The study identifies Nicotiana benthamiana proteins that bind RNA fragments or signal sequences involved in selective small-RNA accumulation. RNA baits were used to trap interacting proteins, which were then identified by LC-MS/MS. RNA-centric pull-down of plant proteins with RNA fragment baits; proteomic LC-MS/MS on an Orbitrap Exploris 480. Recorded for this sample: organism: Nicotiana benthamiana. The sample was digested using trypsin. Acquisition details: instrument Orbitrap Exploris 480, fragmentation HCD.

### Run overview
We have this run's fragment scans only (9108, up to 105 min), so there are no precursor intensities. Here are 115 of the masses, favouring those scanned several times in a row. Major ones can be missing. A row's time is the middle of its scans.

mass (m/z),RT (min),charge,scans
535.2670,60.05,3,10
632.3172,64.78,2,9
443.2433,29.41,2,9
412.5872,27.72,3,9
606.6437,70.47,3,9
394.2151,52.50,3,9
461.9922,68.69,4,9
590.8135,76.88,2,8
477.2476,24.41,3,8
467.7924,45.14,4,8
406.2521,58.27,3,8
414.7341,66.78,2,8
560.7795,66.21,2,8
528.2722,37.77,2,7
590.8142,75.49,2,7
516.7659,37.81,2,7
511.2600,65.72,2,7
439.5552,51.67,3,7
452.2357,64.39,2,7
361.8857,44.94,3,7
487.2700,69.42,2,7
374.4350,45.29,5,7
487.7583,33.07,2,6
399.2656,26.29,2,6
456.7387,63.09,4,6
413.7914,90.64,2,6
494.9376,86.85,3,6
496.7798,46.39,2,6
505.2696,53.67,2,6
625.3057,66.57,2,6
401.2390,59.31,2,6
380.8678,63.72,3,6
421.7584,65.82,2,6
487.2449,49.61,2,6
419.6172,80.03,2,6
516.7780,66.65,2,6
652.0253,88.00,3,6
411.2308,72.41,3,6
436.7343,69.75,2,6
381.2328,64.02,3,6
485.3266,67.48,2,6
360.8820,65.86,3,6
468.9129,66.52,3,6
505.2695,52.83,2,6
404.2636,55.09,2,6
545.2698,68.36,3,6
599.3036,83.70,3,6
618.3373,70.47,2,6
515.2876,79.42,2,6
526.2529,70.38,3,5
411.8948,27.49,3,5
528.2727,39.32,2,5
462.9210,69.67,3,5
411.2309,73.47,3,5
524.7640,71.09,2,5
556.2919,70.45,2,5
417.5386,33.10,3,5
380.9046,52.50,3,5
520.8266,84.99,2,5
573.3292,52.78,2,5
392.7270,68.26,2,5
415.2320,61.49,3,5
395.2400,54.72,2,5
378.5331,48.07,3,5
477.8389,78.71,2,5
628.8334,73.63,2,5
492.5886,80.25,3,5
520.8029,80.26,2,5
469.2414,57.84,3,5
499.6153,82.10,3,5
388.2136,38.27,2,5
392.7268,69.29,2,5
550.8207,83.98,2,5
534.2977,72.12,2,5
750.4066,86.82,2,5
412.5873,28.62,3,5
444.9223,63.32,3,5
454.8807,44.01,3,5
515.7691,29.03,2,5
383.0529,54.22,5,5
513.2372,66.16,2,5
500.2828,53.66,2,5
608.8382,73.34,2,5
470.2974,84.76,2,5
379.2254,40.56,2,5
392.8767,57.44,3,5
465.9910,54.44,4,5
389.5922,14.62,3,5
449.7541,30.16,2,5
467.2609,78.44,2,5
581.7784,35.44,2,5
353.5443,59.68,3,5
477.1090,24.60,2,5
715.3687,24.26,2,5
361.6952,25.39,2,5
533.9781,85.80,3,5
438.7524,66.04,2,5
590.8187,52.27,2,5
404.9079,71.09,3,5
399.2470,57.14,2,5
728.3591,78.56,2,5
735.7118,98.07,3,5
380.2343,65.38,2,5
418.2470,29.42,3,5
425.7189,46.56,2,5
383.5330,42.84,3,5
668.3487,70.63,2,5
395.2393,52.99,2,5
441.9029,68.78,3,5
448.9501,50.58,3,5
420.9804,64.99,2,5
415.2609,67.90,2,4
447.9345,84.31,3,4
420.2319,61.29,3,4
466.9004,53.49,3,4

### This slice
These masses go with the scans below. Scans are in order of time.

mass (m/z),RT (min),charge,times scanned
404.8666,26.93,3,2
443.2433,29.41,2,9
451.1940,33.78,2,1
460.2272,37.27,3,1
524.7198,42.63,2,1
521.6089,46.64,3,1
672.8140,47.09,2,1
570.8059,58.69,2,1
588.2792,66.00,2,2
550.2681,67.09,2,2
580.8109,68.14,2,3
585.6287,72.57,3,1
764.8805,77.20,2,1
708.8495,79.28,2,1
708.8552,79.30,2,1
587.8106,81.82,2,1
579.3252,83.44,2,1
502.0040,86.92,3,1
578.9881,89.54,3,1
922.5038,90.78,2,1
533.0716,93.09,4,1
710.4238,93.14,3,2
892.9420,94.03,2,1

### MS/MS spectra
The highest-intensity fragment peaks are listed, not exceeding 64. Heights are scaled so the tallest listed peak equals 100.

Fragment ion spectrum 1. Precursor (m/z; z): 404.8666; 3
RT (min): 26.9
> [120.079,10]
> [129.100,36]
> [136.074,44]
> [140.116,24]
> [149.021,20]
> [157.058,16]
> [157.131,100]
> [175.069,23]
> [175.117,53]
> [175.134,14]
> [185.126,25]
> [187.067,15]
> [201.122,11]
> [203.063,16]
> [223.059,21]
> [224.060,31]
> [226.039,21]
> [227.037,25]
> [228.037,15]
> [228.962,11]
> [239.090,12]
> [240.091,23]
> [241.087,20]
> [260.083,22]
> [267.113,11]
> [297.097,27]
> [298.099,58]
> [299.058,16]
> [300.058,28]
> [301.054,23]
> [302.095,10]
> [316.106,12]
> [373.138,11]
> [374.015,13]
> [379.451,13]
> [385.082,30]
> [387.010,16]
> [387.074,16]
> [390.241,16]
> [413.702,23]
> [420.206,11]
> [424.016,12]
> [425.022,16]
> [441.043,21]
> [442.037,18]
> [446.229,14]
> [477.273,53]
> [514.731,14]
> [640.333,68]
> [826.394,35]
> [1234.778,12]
Peak annotations: {"y1+": 175.117, "y3+": 390.241, "y4+": 477.273, "y5+": 640.333, "y7+": 826.394, "y7++": 413.702, "y9++": 514.731, "b2+": 185.126, "a2+": 157.131, "internal SDG": 260.083, "internal DGE": 302.095, "imm. Y": 136.074}
Top hit: AISDGEYSSKR
Estimated probability: 99%

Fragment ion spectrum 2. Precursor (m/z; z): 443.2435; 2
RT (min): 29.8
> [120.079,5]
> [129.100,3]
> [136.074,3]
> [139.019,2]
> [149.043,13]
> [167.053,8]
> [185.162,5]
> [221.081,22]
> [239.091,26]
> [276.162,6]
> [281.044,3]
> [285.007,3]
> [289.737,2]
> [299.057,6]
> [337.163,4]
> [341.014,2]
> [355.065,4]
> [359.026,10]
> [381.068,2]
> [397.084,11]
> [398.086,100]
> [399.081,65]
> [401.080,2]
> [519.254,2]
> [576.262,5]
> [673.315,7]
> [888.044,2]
Peak annotations: {"y2+": 276.162, "y4+": 519.254, "y6+": 673.315, "y6++": 337.163, "a2+": 185.162}
Top hit: VIPGNETR
Estimated probability: 90%

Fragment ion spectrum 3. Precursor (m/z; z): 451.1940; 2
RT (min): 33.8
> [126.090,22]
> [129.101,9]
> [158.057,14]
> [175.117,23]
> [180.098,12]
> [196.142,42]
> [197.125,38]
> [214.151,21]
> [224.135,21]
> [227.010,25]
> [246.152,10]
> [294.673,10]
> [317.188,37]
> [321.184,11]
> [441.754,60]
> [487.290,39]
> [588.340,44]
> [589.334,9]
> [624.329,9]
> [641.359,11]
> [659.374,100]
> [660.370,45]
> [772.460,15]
Peak annotations: none
Top hit: no reliable match

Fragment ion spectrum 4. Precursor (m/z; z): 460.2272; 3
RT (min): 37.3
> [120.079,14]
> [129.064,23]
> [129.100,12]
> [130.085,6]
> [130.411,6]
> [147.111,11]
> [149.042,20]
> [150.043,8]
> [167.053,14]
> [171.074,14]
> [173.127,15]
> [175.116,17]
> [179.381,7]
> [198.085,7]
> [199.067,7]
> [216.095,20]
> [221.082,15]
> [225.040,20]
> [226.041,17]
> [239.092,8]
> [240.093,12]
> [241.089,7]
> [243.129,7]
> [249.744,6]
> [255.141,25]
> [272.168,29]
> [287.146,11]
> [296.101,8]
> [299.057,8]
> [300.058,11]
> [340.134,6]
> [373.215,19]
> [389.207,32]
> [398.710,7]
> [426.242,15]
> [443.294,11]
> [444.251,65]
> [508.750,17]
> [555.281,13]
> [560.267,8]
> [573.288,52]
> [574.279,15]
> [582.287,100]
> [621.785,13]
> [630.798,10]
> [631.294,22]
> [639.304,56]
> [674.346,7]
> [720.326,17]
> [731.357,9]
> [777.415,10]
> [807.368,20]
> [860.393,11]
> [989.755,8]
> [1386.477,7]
Peak annotations: {"y1+": 175.116, "y2+": 272.168, "y3+": 373.215, "y4+": 444.251, "y5+": 573.288, "y5++": 287.146, "y6+": 674.346, "y7+": 731.357, "y8+": 860.393, "y9++": 508.750, "y10++": 582.287, "y11++": 639.304, "b2+": 216.095, "y2-NH3+": 255.141, "y4-H2O+": 426.242, "y5-H2O+": 555.281, "y11-NH3++": 630.798, "b2-H2O+": 198.085, "b2-NH3+": 199.067, "imm. F": 120.079}
Top hit: TNFREGTEATPR
Estimated probability: 99%

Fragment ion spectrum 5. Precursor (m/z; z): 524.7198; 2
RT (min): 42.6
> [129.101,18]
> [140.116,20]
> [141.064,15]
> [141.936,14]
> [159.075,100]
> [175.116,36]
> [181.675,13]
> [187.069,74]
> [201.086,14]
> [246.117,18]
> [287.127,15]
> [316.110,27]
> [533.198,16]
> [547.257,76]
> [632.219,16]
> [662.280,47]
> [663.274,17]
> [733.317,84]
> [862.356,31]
Peak annotations: {"y1+": 175.116, "y4+": 547.257, "y5+": 662.280, "y6+": 733.317, "y7+": 862.356, "b2+": 187.069, "b3+": 316.110, "a2+": 159.075, "internal AE": 201.086}
Top hit: DAEADGWER
Estimated probability: 99%

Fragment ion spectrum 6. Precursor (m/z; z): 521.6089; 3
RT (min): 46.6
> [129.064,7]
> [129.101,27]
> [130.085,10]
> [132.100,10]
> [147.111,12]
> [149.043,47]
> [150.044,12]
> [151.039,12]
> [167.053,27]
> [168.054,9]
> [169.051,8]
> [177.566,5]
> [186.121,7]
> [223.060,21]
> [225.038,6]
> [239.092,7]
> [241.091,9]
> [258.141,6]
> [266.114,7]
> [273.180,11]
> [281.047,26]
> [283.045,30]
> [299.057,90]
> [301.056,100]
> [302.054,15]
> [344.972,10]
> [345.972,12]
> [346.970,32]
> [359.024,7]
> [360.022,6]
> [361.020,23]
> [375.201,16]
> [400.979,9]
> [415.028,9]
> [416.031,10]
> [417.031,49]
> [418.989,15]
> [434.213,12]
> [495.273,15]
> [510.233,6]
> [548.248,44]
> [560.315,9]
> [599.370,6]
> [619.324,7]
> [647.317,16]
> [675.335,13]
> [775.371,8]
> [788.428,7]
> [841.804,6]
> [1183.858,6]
Peak annotations: {"y1+": 147.111, "y3+": 375.201, "y5+": 560.315, "y6+": 675.335, "y7+": 788.428, "b3+": 434.213, "b4+": 548.248, "b5+": 647.317, "b6+": 775.371, "y1-H2O+": 129.101, "y1-NH3+": 130.085, "b4-NH3++": 266.114, "a5+": 619.324}
Top hit: RYNNVQLDGKPMK
Estimated probability: 99%

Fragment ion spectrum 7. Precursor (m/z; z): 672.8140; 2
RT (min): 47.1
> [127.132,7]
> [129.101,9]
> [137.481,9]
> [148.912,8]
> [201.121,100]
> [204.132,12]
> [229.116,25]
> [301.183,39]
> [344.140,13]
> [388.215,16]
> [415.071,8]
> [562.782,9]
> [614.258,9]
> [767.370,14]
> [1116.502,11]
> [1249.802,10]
Peak annotations: {"y2+": 204.132, "y3+": 301.183, "y4+": 388.215, "y7+": 767.370, "y10+": 1116.502, "b2+": 229.116, "b3+": 344.140, "y1-H2O+": 129.101, "a2+": 201.121}
Top hit: DIDSFNQHSPGK
Estimated probability: 99%

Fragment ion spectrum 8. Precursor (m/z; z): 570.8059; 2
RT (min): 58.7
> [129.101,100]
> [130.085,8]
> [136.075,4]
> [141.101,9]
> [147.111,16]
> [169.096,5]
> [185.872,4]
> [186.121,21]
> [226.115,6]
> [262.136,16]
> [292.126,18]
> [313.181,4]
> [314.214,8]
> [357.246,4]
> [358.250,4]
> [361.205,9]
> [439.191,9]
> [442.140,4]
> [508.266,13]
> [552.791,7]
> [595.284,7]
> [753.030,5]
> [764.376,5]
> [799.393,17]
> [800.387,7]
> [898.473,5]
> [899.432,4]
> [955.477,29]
Peak annotations: {"y1+": 147.111, "y2+": 262.136, "y3+": 361.205, "y4+": 508.266, "y6+": 799.393, "y8+": 955.477, "b2+": 186.121, "y1-H2O+": 129.101, "y1-NH3+": 130.085, "b2-NH3+": 169.096, "b3-NH3+": 226.115, "internal YQF": 439.191, "imm. Y": 136.075}
Top hit: GKGVYQFVDK
Estimated probability: 99%

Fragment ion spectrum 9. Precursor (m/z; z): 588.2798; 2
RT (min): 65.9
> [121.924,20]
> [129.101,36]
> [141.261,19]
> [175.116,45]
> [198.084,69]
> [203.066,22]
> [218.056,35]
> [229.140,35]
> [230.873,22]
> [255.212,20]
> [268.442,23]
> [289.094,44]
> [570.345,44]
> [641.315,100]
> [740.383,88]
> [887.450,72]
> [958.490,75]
Peak annotations: {"y1+": 175.116, "y5+": 641.315, "y6+": 740.383, "y7+": 887.450, "y8+": 958.490, "b2+": 218.056, "b3+": 289.094}
Top hit: GC[Carbamidomethyl]AFVTYTTR
Estimated probability: 99%

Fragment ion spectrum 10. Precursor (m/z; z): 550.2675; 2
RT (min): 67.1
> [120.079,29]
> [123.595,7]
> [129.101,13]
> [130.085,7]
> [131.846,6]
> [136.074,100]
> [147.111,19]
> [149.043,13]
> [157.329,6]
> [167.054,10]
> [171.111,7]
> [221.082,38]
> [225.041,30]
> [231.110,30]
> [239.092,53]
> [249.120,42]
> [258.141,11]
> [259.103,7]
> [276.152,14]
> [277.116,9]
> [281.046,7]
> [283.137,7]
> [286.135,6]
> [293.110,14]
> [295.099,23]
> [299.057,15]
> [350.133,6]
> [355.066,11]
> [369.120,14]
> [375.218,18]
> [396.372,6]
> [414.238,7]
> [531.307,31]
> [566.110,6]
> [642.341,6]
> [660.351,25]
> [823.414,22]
Peak annotations: {"y1+": 147.111, "y2+": 276.152, "y3+": 375.218, "y5+": 531.307, "y6+": 660.351, "y7+": 823.414, "b2+": 277.116, "y1-H2O+": 129.101, "y1-NH3+": 130.085, "y2-H2O+": 258.141, "y6-H2O+": 642.341, "b2-H2O+": 259.103, "a2+": 249.120, "internal EGV": 286.135, "internal YE": 293.110, "internal YEG": 350.133, "imm. F": 120.079, "imm. Y": 136.074}
Top hit: EFYEGVVEK
Estimated probability: 99%

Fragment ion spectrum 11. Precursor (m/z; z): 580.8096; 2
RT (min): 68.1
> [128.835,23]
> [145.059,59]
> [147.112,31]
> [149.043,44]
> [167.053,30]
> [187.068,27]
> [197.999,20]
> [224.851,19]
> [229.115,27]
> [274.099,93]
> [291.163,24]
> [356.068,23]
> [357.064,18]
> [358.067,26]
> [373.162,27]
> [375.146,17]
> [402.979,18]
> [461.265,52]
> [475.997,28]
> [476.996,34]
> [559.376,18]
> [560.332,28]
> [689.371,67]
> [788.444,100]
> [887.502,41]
Peak annotations: {"y1+": 147.112, "y3+": 291.163, "y5+": 461.265, "y6+": 560.332, "y7+": 689.371, "y8+": 788.444, "y9+": 887.502, "b2+": 145.059, "b3+": 274.099, "b4+": 373.162, "internal GE": 187.068, "internal EV": 229.115}
Top hit: SGEVVEVGLGSK
Estimated probability: 99%

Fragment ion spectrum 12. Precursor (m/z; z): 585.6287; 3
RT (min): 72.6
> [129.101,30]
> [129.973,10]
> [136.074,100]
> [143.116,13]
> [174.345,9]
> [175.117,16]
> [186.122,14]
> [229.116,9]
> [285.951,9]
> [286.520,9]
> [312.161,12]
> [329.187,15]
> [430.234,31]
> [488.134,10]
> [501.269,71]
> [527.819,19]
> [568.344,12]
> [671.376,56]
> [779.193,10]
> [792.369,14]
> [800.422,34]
Peak annotations: {"y1+": 175.117, "y3+": 329.187, "y4+": 430.234, "y7+": 671.376, "y8+": 800.422, "b2+": 186.122, "b5+": 501.269, "b7+": 792.369, "y3-NH3+": 312.161, "internal LD": 229.116, "imm. Y": 136.074}
Top hit: GKLDSQYYEGIATGPR
Estimated probability: 90%

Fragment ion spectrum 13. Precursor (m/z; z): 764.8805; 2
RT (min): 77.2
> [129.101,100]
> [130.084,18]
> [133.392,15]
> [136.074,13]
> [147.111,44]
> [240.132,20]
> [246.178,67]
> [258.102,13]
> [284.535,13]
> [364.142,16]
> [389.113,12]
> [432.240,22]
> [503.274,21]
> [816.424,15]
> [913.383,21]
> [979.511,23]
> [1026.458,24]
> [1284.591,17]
Peak annotations: {"y1+": 147.111, "y2+": 246.178, "y4+": 432.240, "y5+": 503.274, "b7+": 913.383, "b8+": 1026.458, "y1-H2O+": 129.101, "y1-NH3+": 130.084, "b2-H2O+": 240.132, "imm. Y": 136.074}
Top hit: KEEYYEAIAADVK
Estimated probability: 99%

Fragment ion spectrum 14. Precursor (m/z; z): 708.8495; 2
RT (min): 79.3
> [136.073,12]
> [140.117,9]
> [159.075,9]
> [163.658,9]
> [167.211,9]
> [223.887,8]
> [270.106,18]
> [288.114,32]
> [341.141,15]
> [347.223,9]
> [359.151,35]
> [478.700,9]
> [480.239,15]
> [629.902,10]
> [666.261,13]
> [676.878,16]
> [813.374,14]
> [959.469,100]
Peak annotations: {"y9+": 959.469, "y9++": 480.239, "b2+": 159.075, "b3+": 288.114, "b4+": 359.151, "b3-H2O+": 270.106, "b4-H2O+": 341.141}
Top hit: ASEAVPPFVEDGAK
Estimated probability: 90%

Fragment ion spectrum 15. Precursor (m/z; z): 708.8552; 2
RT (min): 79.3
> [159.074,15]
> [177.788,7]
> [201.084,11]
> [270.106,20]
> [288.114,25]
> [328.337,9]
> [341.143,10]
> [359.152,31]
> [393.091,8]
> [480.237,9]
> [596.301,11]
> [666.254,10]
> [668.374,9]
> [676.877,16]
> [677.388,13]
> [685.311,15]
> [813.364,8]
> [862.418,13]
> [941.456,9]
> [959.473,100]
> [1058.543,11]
The same precursor as scan 14 and at about the same time. The peaks in common include that scan's b2+, b3+, b4+, y9+ and y9++.
Peak annotations: {"y8+": 862.418, "y9+": 959.473, "y9++": 480.237, "y10+": 1058.543, "b2+": 159.074, "b3+": 288.114, "b4+": 359.152, "y9-H2O+": 941.456, "b3-H2O+": 270.106, "b4-H2O+": 341.143, "internal EA": 201.084, "internal PPFVED": 685.311}
Top hit: ASEAVPPFVEDGAK
Estimated probability: 90%

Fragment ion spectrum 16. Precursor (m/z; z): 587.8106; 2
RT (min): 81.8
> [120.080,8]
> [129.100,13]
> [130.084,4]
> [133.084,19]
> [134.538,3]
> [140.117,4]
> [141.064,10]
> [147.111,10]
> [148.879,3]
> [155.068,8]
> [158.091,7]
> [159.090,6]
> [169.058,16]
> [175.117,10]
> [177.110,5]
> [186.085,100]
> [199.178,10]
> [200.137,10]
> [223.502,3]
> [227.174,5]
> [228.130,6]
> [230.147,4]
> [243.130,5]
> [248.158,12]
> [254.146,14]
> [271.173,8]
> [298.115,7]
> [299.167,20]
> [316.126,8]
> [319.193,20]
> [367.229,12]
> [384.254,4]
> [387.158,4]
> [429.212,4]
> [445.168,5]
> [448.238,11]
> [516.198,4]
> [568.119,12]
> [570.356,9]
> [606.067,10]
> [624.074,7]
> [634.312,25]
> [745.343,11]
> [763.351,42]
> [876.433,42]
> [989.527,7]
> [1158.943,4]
Peak annotations: {"y1+": 147.111, "y2+": 248.158, "y3+": 319.193, "y4+": 448.238, "y5+": 634.312, "y6+": 763.351, "y7+": 876.433, "y8+": 989.527, "b2+": 186.085, "b3+": 299.167, "y1-H2O+": 129.100, "y1-NH3+": 130.084, "y2-H2O+": 230.147, "y6-H2O+": 745.343, "b2-NH3+": 169.058, "a2+": 158.091, "a3+": 271.173, "internal II-CO": 199.178, "internal NI-CO": 200.137, "internal II": 227.174, "internal NI": 228.130, "internal IE": 243.130, "internal EW-H2O": 298.115, "internal EW": 316.126, "internal WEA": 387.158, "internal EWE": 445.168, "internal EWEA": 516.198, "imm. W": 159.090}
Top hit: ANIIEWEATK
Estimated probability: 99%

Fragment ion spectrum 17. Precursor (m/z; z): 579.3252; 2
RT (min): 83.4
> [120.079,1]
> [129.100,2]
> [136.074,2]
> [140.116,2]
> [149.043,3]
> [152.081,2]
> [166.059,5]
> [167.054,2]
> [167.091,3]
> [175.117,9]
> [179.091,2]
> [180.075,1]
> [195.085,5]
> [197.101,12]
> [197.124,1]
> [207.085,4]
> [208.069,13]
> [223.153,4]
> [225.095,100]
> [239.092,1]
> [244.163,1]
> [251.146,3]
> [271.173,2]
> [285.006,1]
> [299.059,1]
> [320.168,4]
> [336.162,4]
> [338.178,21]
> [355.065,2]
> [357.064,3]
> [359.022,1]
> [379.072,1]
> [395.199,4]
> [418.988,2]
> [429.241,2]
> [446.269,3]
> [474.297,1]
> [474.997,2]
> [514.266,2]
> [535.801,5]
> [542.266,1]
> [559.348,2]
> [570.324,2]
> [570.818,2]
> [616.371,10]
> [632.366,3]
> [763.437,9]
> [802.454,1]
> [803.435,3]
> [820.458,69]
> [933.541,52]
Peak annotations: {"y1+": 175.117, "y3+": 395.199, "y7+": 820.458, "y8+": 933.541, "b2+": 225.095, "b3+": 338.178, "b7+": 763.437, "y7-H2O+": 802.454, "y7-NH3+": 803.435, "b2-H2O+": 207.085, "b3-H2O+": 320.168, "a2+": 197.101, "imm. Y": 136.074}
Top hit: HSLPSKIYGR
Estimated probability: 35%
Lower-ranked matches: SHLGFNIELK - 5%

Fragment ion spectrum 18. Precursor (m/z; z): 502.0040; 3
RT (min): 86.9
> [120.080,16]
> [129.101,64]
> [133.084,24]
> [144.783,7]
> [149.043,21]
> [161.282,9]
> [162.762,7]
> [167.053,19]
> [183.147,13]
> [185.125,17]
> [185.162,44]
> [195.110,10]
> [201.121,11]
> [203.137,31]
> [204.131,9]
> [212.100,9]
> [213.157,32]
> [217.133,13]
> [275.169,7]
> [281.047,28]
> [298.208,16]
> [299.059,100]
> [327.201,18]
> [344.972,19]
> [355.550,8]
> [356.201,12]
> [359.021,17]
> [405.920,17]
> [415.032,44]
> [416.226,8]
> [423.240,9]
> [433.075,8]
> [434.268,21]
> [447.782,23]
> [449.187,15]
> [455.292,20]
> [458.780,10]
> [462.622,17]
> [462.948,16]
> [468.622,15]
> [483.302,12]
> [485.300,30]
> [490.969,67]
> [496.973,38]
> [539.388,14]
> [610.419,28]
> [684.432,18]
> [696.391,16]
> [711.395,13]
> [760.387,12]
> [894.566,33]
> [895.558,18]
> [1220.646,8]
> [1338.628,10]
Peak annotations: {"y2+": 204.131, "y3+": 275.169, "y5+": 485.300, "y7+": 684.432, "y9+": 894.566, "y9++": 447.782, "y10++": 483.302, "b5+": 539.388, "b6+": 610.419, "y1-H2O+": 129.101}
Top hit: KLLAIAPIAKPLAGK
Estimated probability: 45%
Lower-ranked matches: KLLALAPIAKPLAGK - 45%

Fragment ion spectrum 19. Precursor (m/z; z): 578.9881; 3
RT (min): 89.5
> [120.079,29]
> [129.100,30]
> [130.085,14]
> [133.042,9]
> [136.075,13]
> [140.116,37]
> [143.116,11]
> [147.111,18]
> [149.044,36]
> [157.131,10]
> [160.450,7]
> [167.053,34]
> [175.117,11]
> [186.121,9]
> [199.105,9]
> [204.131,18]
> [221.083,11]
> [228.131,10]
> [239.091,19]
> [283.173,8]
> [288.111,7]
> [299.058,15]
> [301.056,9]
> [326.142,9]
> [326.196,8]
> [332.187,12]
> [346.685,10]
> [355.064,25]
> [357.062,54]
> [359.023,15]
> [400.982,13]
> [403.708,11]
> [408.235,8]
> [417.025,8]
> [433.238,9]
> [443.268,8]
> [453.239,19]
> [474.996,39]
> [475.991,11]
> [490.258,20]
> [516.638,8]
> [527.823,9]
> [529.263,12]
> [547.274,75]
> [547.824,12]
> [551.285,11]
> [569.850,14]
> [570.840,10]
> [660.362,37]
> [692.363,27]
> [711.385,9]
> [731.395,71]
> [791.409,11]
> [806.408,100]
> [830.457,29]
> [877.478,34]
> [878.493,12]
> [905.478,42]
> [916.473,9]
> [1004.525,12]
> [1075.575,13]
Peak annotations: {"y1+": 147.111, "y2+": 204.131, "y4+": 332.187, "y5+": 433.238, "y6+": 490.258, "y7+": 547.274, "y8+": 660.362, "y9+": 731.395, "y10+": 830.457, "b6+": 692.363, "b6++": 346.685, "b7+": 806.408, "b7++": 403.708, "b8+": 905.478, "b8++": 453.239, "b9+": 1004.525, "b10+": 1075.575, "y1-H2O+": 129.100, "y1-NH3+": 130.085, "y2-H2O+": 186.121, "y7-H2O+": 529.263, "a8+": 877.478, "internal LN": 228.131, "imm. F": 120.079}
Top hit: RSSTFLNVVAIGGTGAGK
Estimated probability: 99%

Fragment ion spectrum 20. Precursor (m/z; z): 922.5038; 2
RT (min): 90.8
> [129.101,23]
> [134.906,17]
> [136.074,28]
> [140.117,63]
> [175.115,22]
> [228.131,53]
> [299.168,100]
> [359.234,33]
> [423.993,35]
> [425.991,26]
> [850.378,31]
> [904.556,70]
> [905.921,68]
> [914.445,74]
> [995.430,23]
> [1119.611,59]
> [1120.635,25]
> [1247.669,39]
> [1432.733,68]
Peak annotations: {"y1+": 175.115, "y3+": 359.234, "y9+": 1119.611, "y10+": 1247.669, "y12+": 1432.733, "b2+": 228.131, "b3+": 299.168, "imm. Y": 136.074}
Top hit: INAINAQYQEQLVALR
Estimated probability: 90%

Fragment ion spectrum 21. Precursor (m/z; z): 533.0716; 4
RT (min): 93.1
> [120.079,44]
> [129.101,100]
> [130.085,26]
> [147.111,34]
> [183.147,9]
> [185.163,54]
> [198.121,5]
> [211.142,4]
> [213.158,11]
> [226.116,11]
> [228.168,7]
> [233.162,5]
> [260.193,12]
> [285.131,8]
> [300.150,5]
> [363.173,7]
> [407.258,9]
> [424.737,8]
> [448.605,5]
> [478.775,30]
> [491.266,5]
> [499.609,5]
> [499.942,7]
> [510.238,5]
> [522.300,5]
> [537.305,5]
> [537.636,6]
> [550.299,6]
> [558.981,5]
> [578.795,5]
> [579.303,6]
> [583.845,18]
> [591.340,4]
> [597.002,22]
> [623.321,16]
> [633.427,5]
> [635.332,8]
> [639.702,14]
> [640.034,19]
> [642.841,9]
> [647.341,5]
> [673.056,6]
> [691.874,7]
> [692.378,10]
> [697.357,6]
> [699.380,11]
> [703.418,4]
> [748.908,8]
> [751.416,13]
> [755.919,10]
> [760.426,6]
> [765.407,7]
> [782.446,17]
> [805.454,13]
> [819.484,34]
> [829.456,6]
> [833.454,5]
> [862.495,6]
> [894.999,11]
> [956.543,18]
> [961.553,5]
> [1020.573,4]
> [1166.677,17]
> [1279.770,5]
Peak annotations: {"y1+": 147.111, "y2+": 260.193, "y3+": 407.258, "y5+": 633.427, "y7+": 819.484, "y8+": 956.543, "y8++": 478.775, "y10+": 1166.677, "y10++": 583.845, "y11+": 1279.770, "y13++": 782.446, "y15++": 894.999, "y15+++": 597.002, "y16+++": 639.702, "b2+": 213.158, "b6+": 703.418, "b13++": 748.908, "b13+++": 499.609, "b14++": 805.454, "b14+++": 537.305, "y1-H2O+": 129.101, "y1-NH3+": 130.085, "b4-NH3++": 211.142, "b7-NH3+": 833.454, "b9-NH3++": 522.300, "a2+": 185.163, "internal PQ-CO": 198.121, "internal PQ": 226.116, "internal VK": 228.168, "internal HF": 285.131, "internal GEL": 300.150, "internal PQH": 363.173, "internal KPQH": 491.266, "internal PQHF": 510.238, "internal PQHFL": 623.321, "internal PIHGEL": 647.341, "imm. F": 120.079, "b13+++ M+1": 499.942, "b14+++ M+1": 537.636, "y16+++ M+1": 640.034}
Top hit: IVKPQHFLPIHGELLFLK
Estimated probability: 99%

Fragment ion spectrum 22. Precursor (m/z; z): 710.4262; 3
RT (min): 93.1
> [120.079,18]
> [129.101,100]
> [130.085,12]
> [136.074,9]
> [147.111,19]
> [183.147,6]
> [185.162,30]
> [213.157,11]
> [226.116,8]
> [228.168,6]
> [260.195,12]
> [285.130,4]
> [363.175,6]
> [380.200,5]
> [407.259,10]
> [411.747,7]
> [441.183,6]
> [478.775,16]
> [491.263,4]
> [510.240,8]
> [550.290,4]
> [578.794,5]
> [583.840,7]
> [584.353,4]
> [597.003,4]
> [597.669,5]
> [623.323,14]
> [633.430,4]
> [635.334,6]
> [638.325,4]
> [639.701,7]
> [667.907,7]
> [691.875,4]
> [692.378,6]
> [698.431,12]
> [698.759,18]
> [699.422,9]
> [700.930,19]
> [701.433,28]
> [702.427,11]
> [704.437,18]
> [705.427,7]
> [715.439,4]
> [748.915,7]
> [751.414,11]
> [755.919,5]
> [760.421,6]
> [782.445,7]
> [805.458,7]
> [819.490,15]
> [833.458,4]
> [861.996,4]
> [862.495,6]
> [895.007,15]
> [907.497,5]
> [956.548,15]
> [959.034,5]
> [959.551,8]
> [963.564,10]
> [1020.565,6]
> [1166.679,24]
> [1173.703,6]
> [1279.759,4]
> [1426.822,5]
The same neutral mass as scan 21, at another charge and at about the same time. Recurring here: that scan's y8++, y10+, y10++, y11+, y13++, y15++, y15+++ and y16+++.
Peak annotations: {"y1+": 147.111, "y2+": 260.195, "y3+": 407.259, "y5+": 633.430, "y7+": 819.490, "y8+": 956.548, "y8++": 478.775, "y10+": 1166.679, "y10++": 583.840, "y11+": 1279.759, "y12+": 1426.822, "y13++": 782.445, "y15++": 895.007, "y15+++": 597.003, "y16++": 959.034, "y16+++": 639.701, "b2+": 213.157, "b8+": 963.564, "b10+": 1173.703, "b13++": 748.915, "b14++": 805.458, "b15++": 861.996, "y1-H2O+": 129.101, "y1-NH3+": 130.085, "b7-NH3+": 833.458, "a2+": 185.162, "internal PQ": 226.116, "internal VK": 228.168, "internal HF": 285.130, "internal PQH": 363.175, "internal PQHF": 510.240, "internal PQHFL": 623.323, "imm. F": 120.079, "b15++ M+1": 862.495}
Top hit: IVKPQHFLPIHGELLFLK
Estimated probability: 99%

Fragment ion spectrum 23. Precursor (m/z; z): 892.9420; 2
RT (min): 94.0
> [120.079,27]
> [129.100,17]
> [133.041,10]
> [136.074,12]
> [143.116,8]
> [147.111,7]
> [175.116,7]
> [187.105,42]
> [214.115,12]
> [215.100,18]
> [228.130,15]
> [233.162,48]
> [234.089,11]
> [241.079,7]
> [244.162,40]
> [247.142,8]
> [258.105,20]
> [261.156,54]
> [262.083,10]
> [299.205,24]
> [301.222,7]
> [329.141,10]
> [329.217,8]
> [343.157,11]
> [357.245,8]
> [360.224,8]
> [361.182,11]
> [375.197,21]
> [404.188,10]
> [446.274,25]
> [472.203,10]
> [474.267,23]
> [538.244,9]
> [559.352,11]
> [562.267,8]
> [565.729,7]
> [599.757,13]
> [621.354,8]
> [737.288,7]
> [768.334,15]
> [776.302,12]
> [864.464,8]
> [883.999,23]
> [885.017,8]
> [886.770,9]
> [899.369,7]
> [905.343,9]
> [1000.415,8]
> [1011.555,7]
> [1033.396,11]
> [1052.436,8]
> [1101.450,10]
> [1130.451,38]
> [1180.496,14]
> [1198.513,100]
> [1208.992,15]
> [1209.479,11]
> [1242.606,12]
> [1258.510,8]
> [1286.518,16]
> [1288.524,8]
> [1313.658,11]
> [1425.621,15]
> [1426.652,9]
Peak annotations: {"y1+": 147.111, "y4+": 538.244, "y6+": 768.334, "y7+": 899.369, "y8+": 1000.415, "y10+": 1198.513, "y10++": 599.757, "b2+": 261.156, "b3+": 360.224, "b5+": 474.267, "y1-H2O+": 129.100, "y10-H2O+": 1180.496, "a2+": 233.162, "internal VGG": 214.115, "internal GGI": 228.130, "internal FVGG": 361.182, "imm. F": 120.079}
Top hit: IFVGGIPTTMTEDEFK
Estimated probability: 99%

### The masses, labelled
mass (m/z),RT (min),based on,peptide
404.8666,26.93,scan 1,AISDGEYSSKR
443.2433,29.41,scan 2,VIPGNETR
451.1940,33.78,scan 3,no label
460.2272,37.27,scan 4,TNFREGTEATPR
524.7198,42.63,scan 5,DAEADGWER
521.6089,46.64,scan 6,RYNNVQLDGKPMK
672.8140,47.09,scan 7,DIDSFNQHSPGK
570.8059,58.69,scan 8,GKGVYQFVDK
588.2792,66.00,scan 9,GC[Carbamidomethyl]AFVTYTTR
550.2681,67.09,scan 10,EFYEGVVEK
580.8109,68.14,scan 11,SGEVVEVGLGSK
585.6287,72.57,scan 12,GKLDSQYYEGIATGPR
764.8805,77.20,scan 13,KEEYYEAIAADVK
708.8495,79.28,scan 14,ASEAVPPFVEDGAK
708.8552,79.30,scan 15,ASEAVPPFVEDGAK
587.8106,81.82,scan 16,ANIIEWEATK
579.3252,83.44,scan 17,HSLPSKIYGR (only a guess)
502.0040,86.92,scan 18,KLLAIAPIAKPLAGK (I or L uncertain)
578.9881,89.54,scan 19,RSSTFLNVVAIGGTGAGK
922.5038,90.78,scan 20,INAINAQYQEQLVALR
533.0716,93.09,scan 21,IVKPQHFLPIHGELLFLK
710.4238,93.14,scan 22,IVKPQHFLPIHGELLFLK
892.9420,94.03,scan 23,IFVGGIPTTMTEDEFK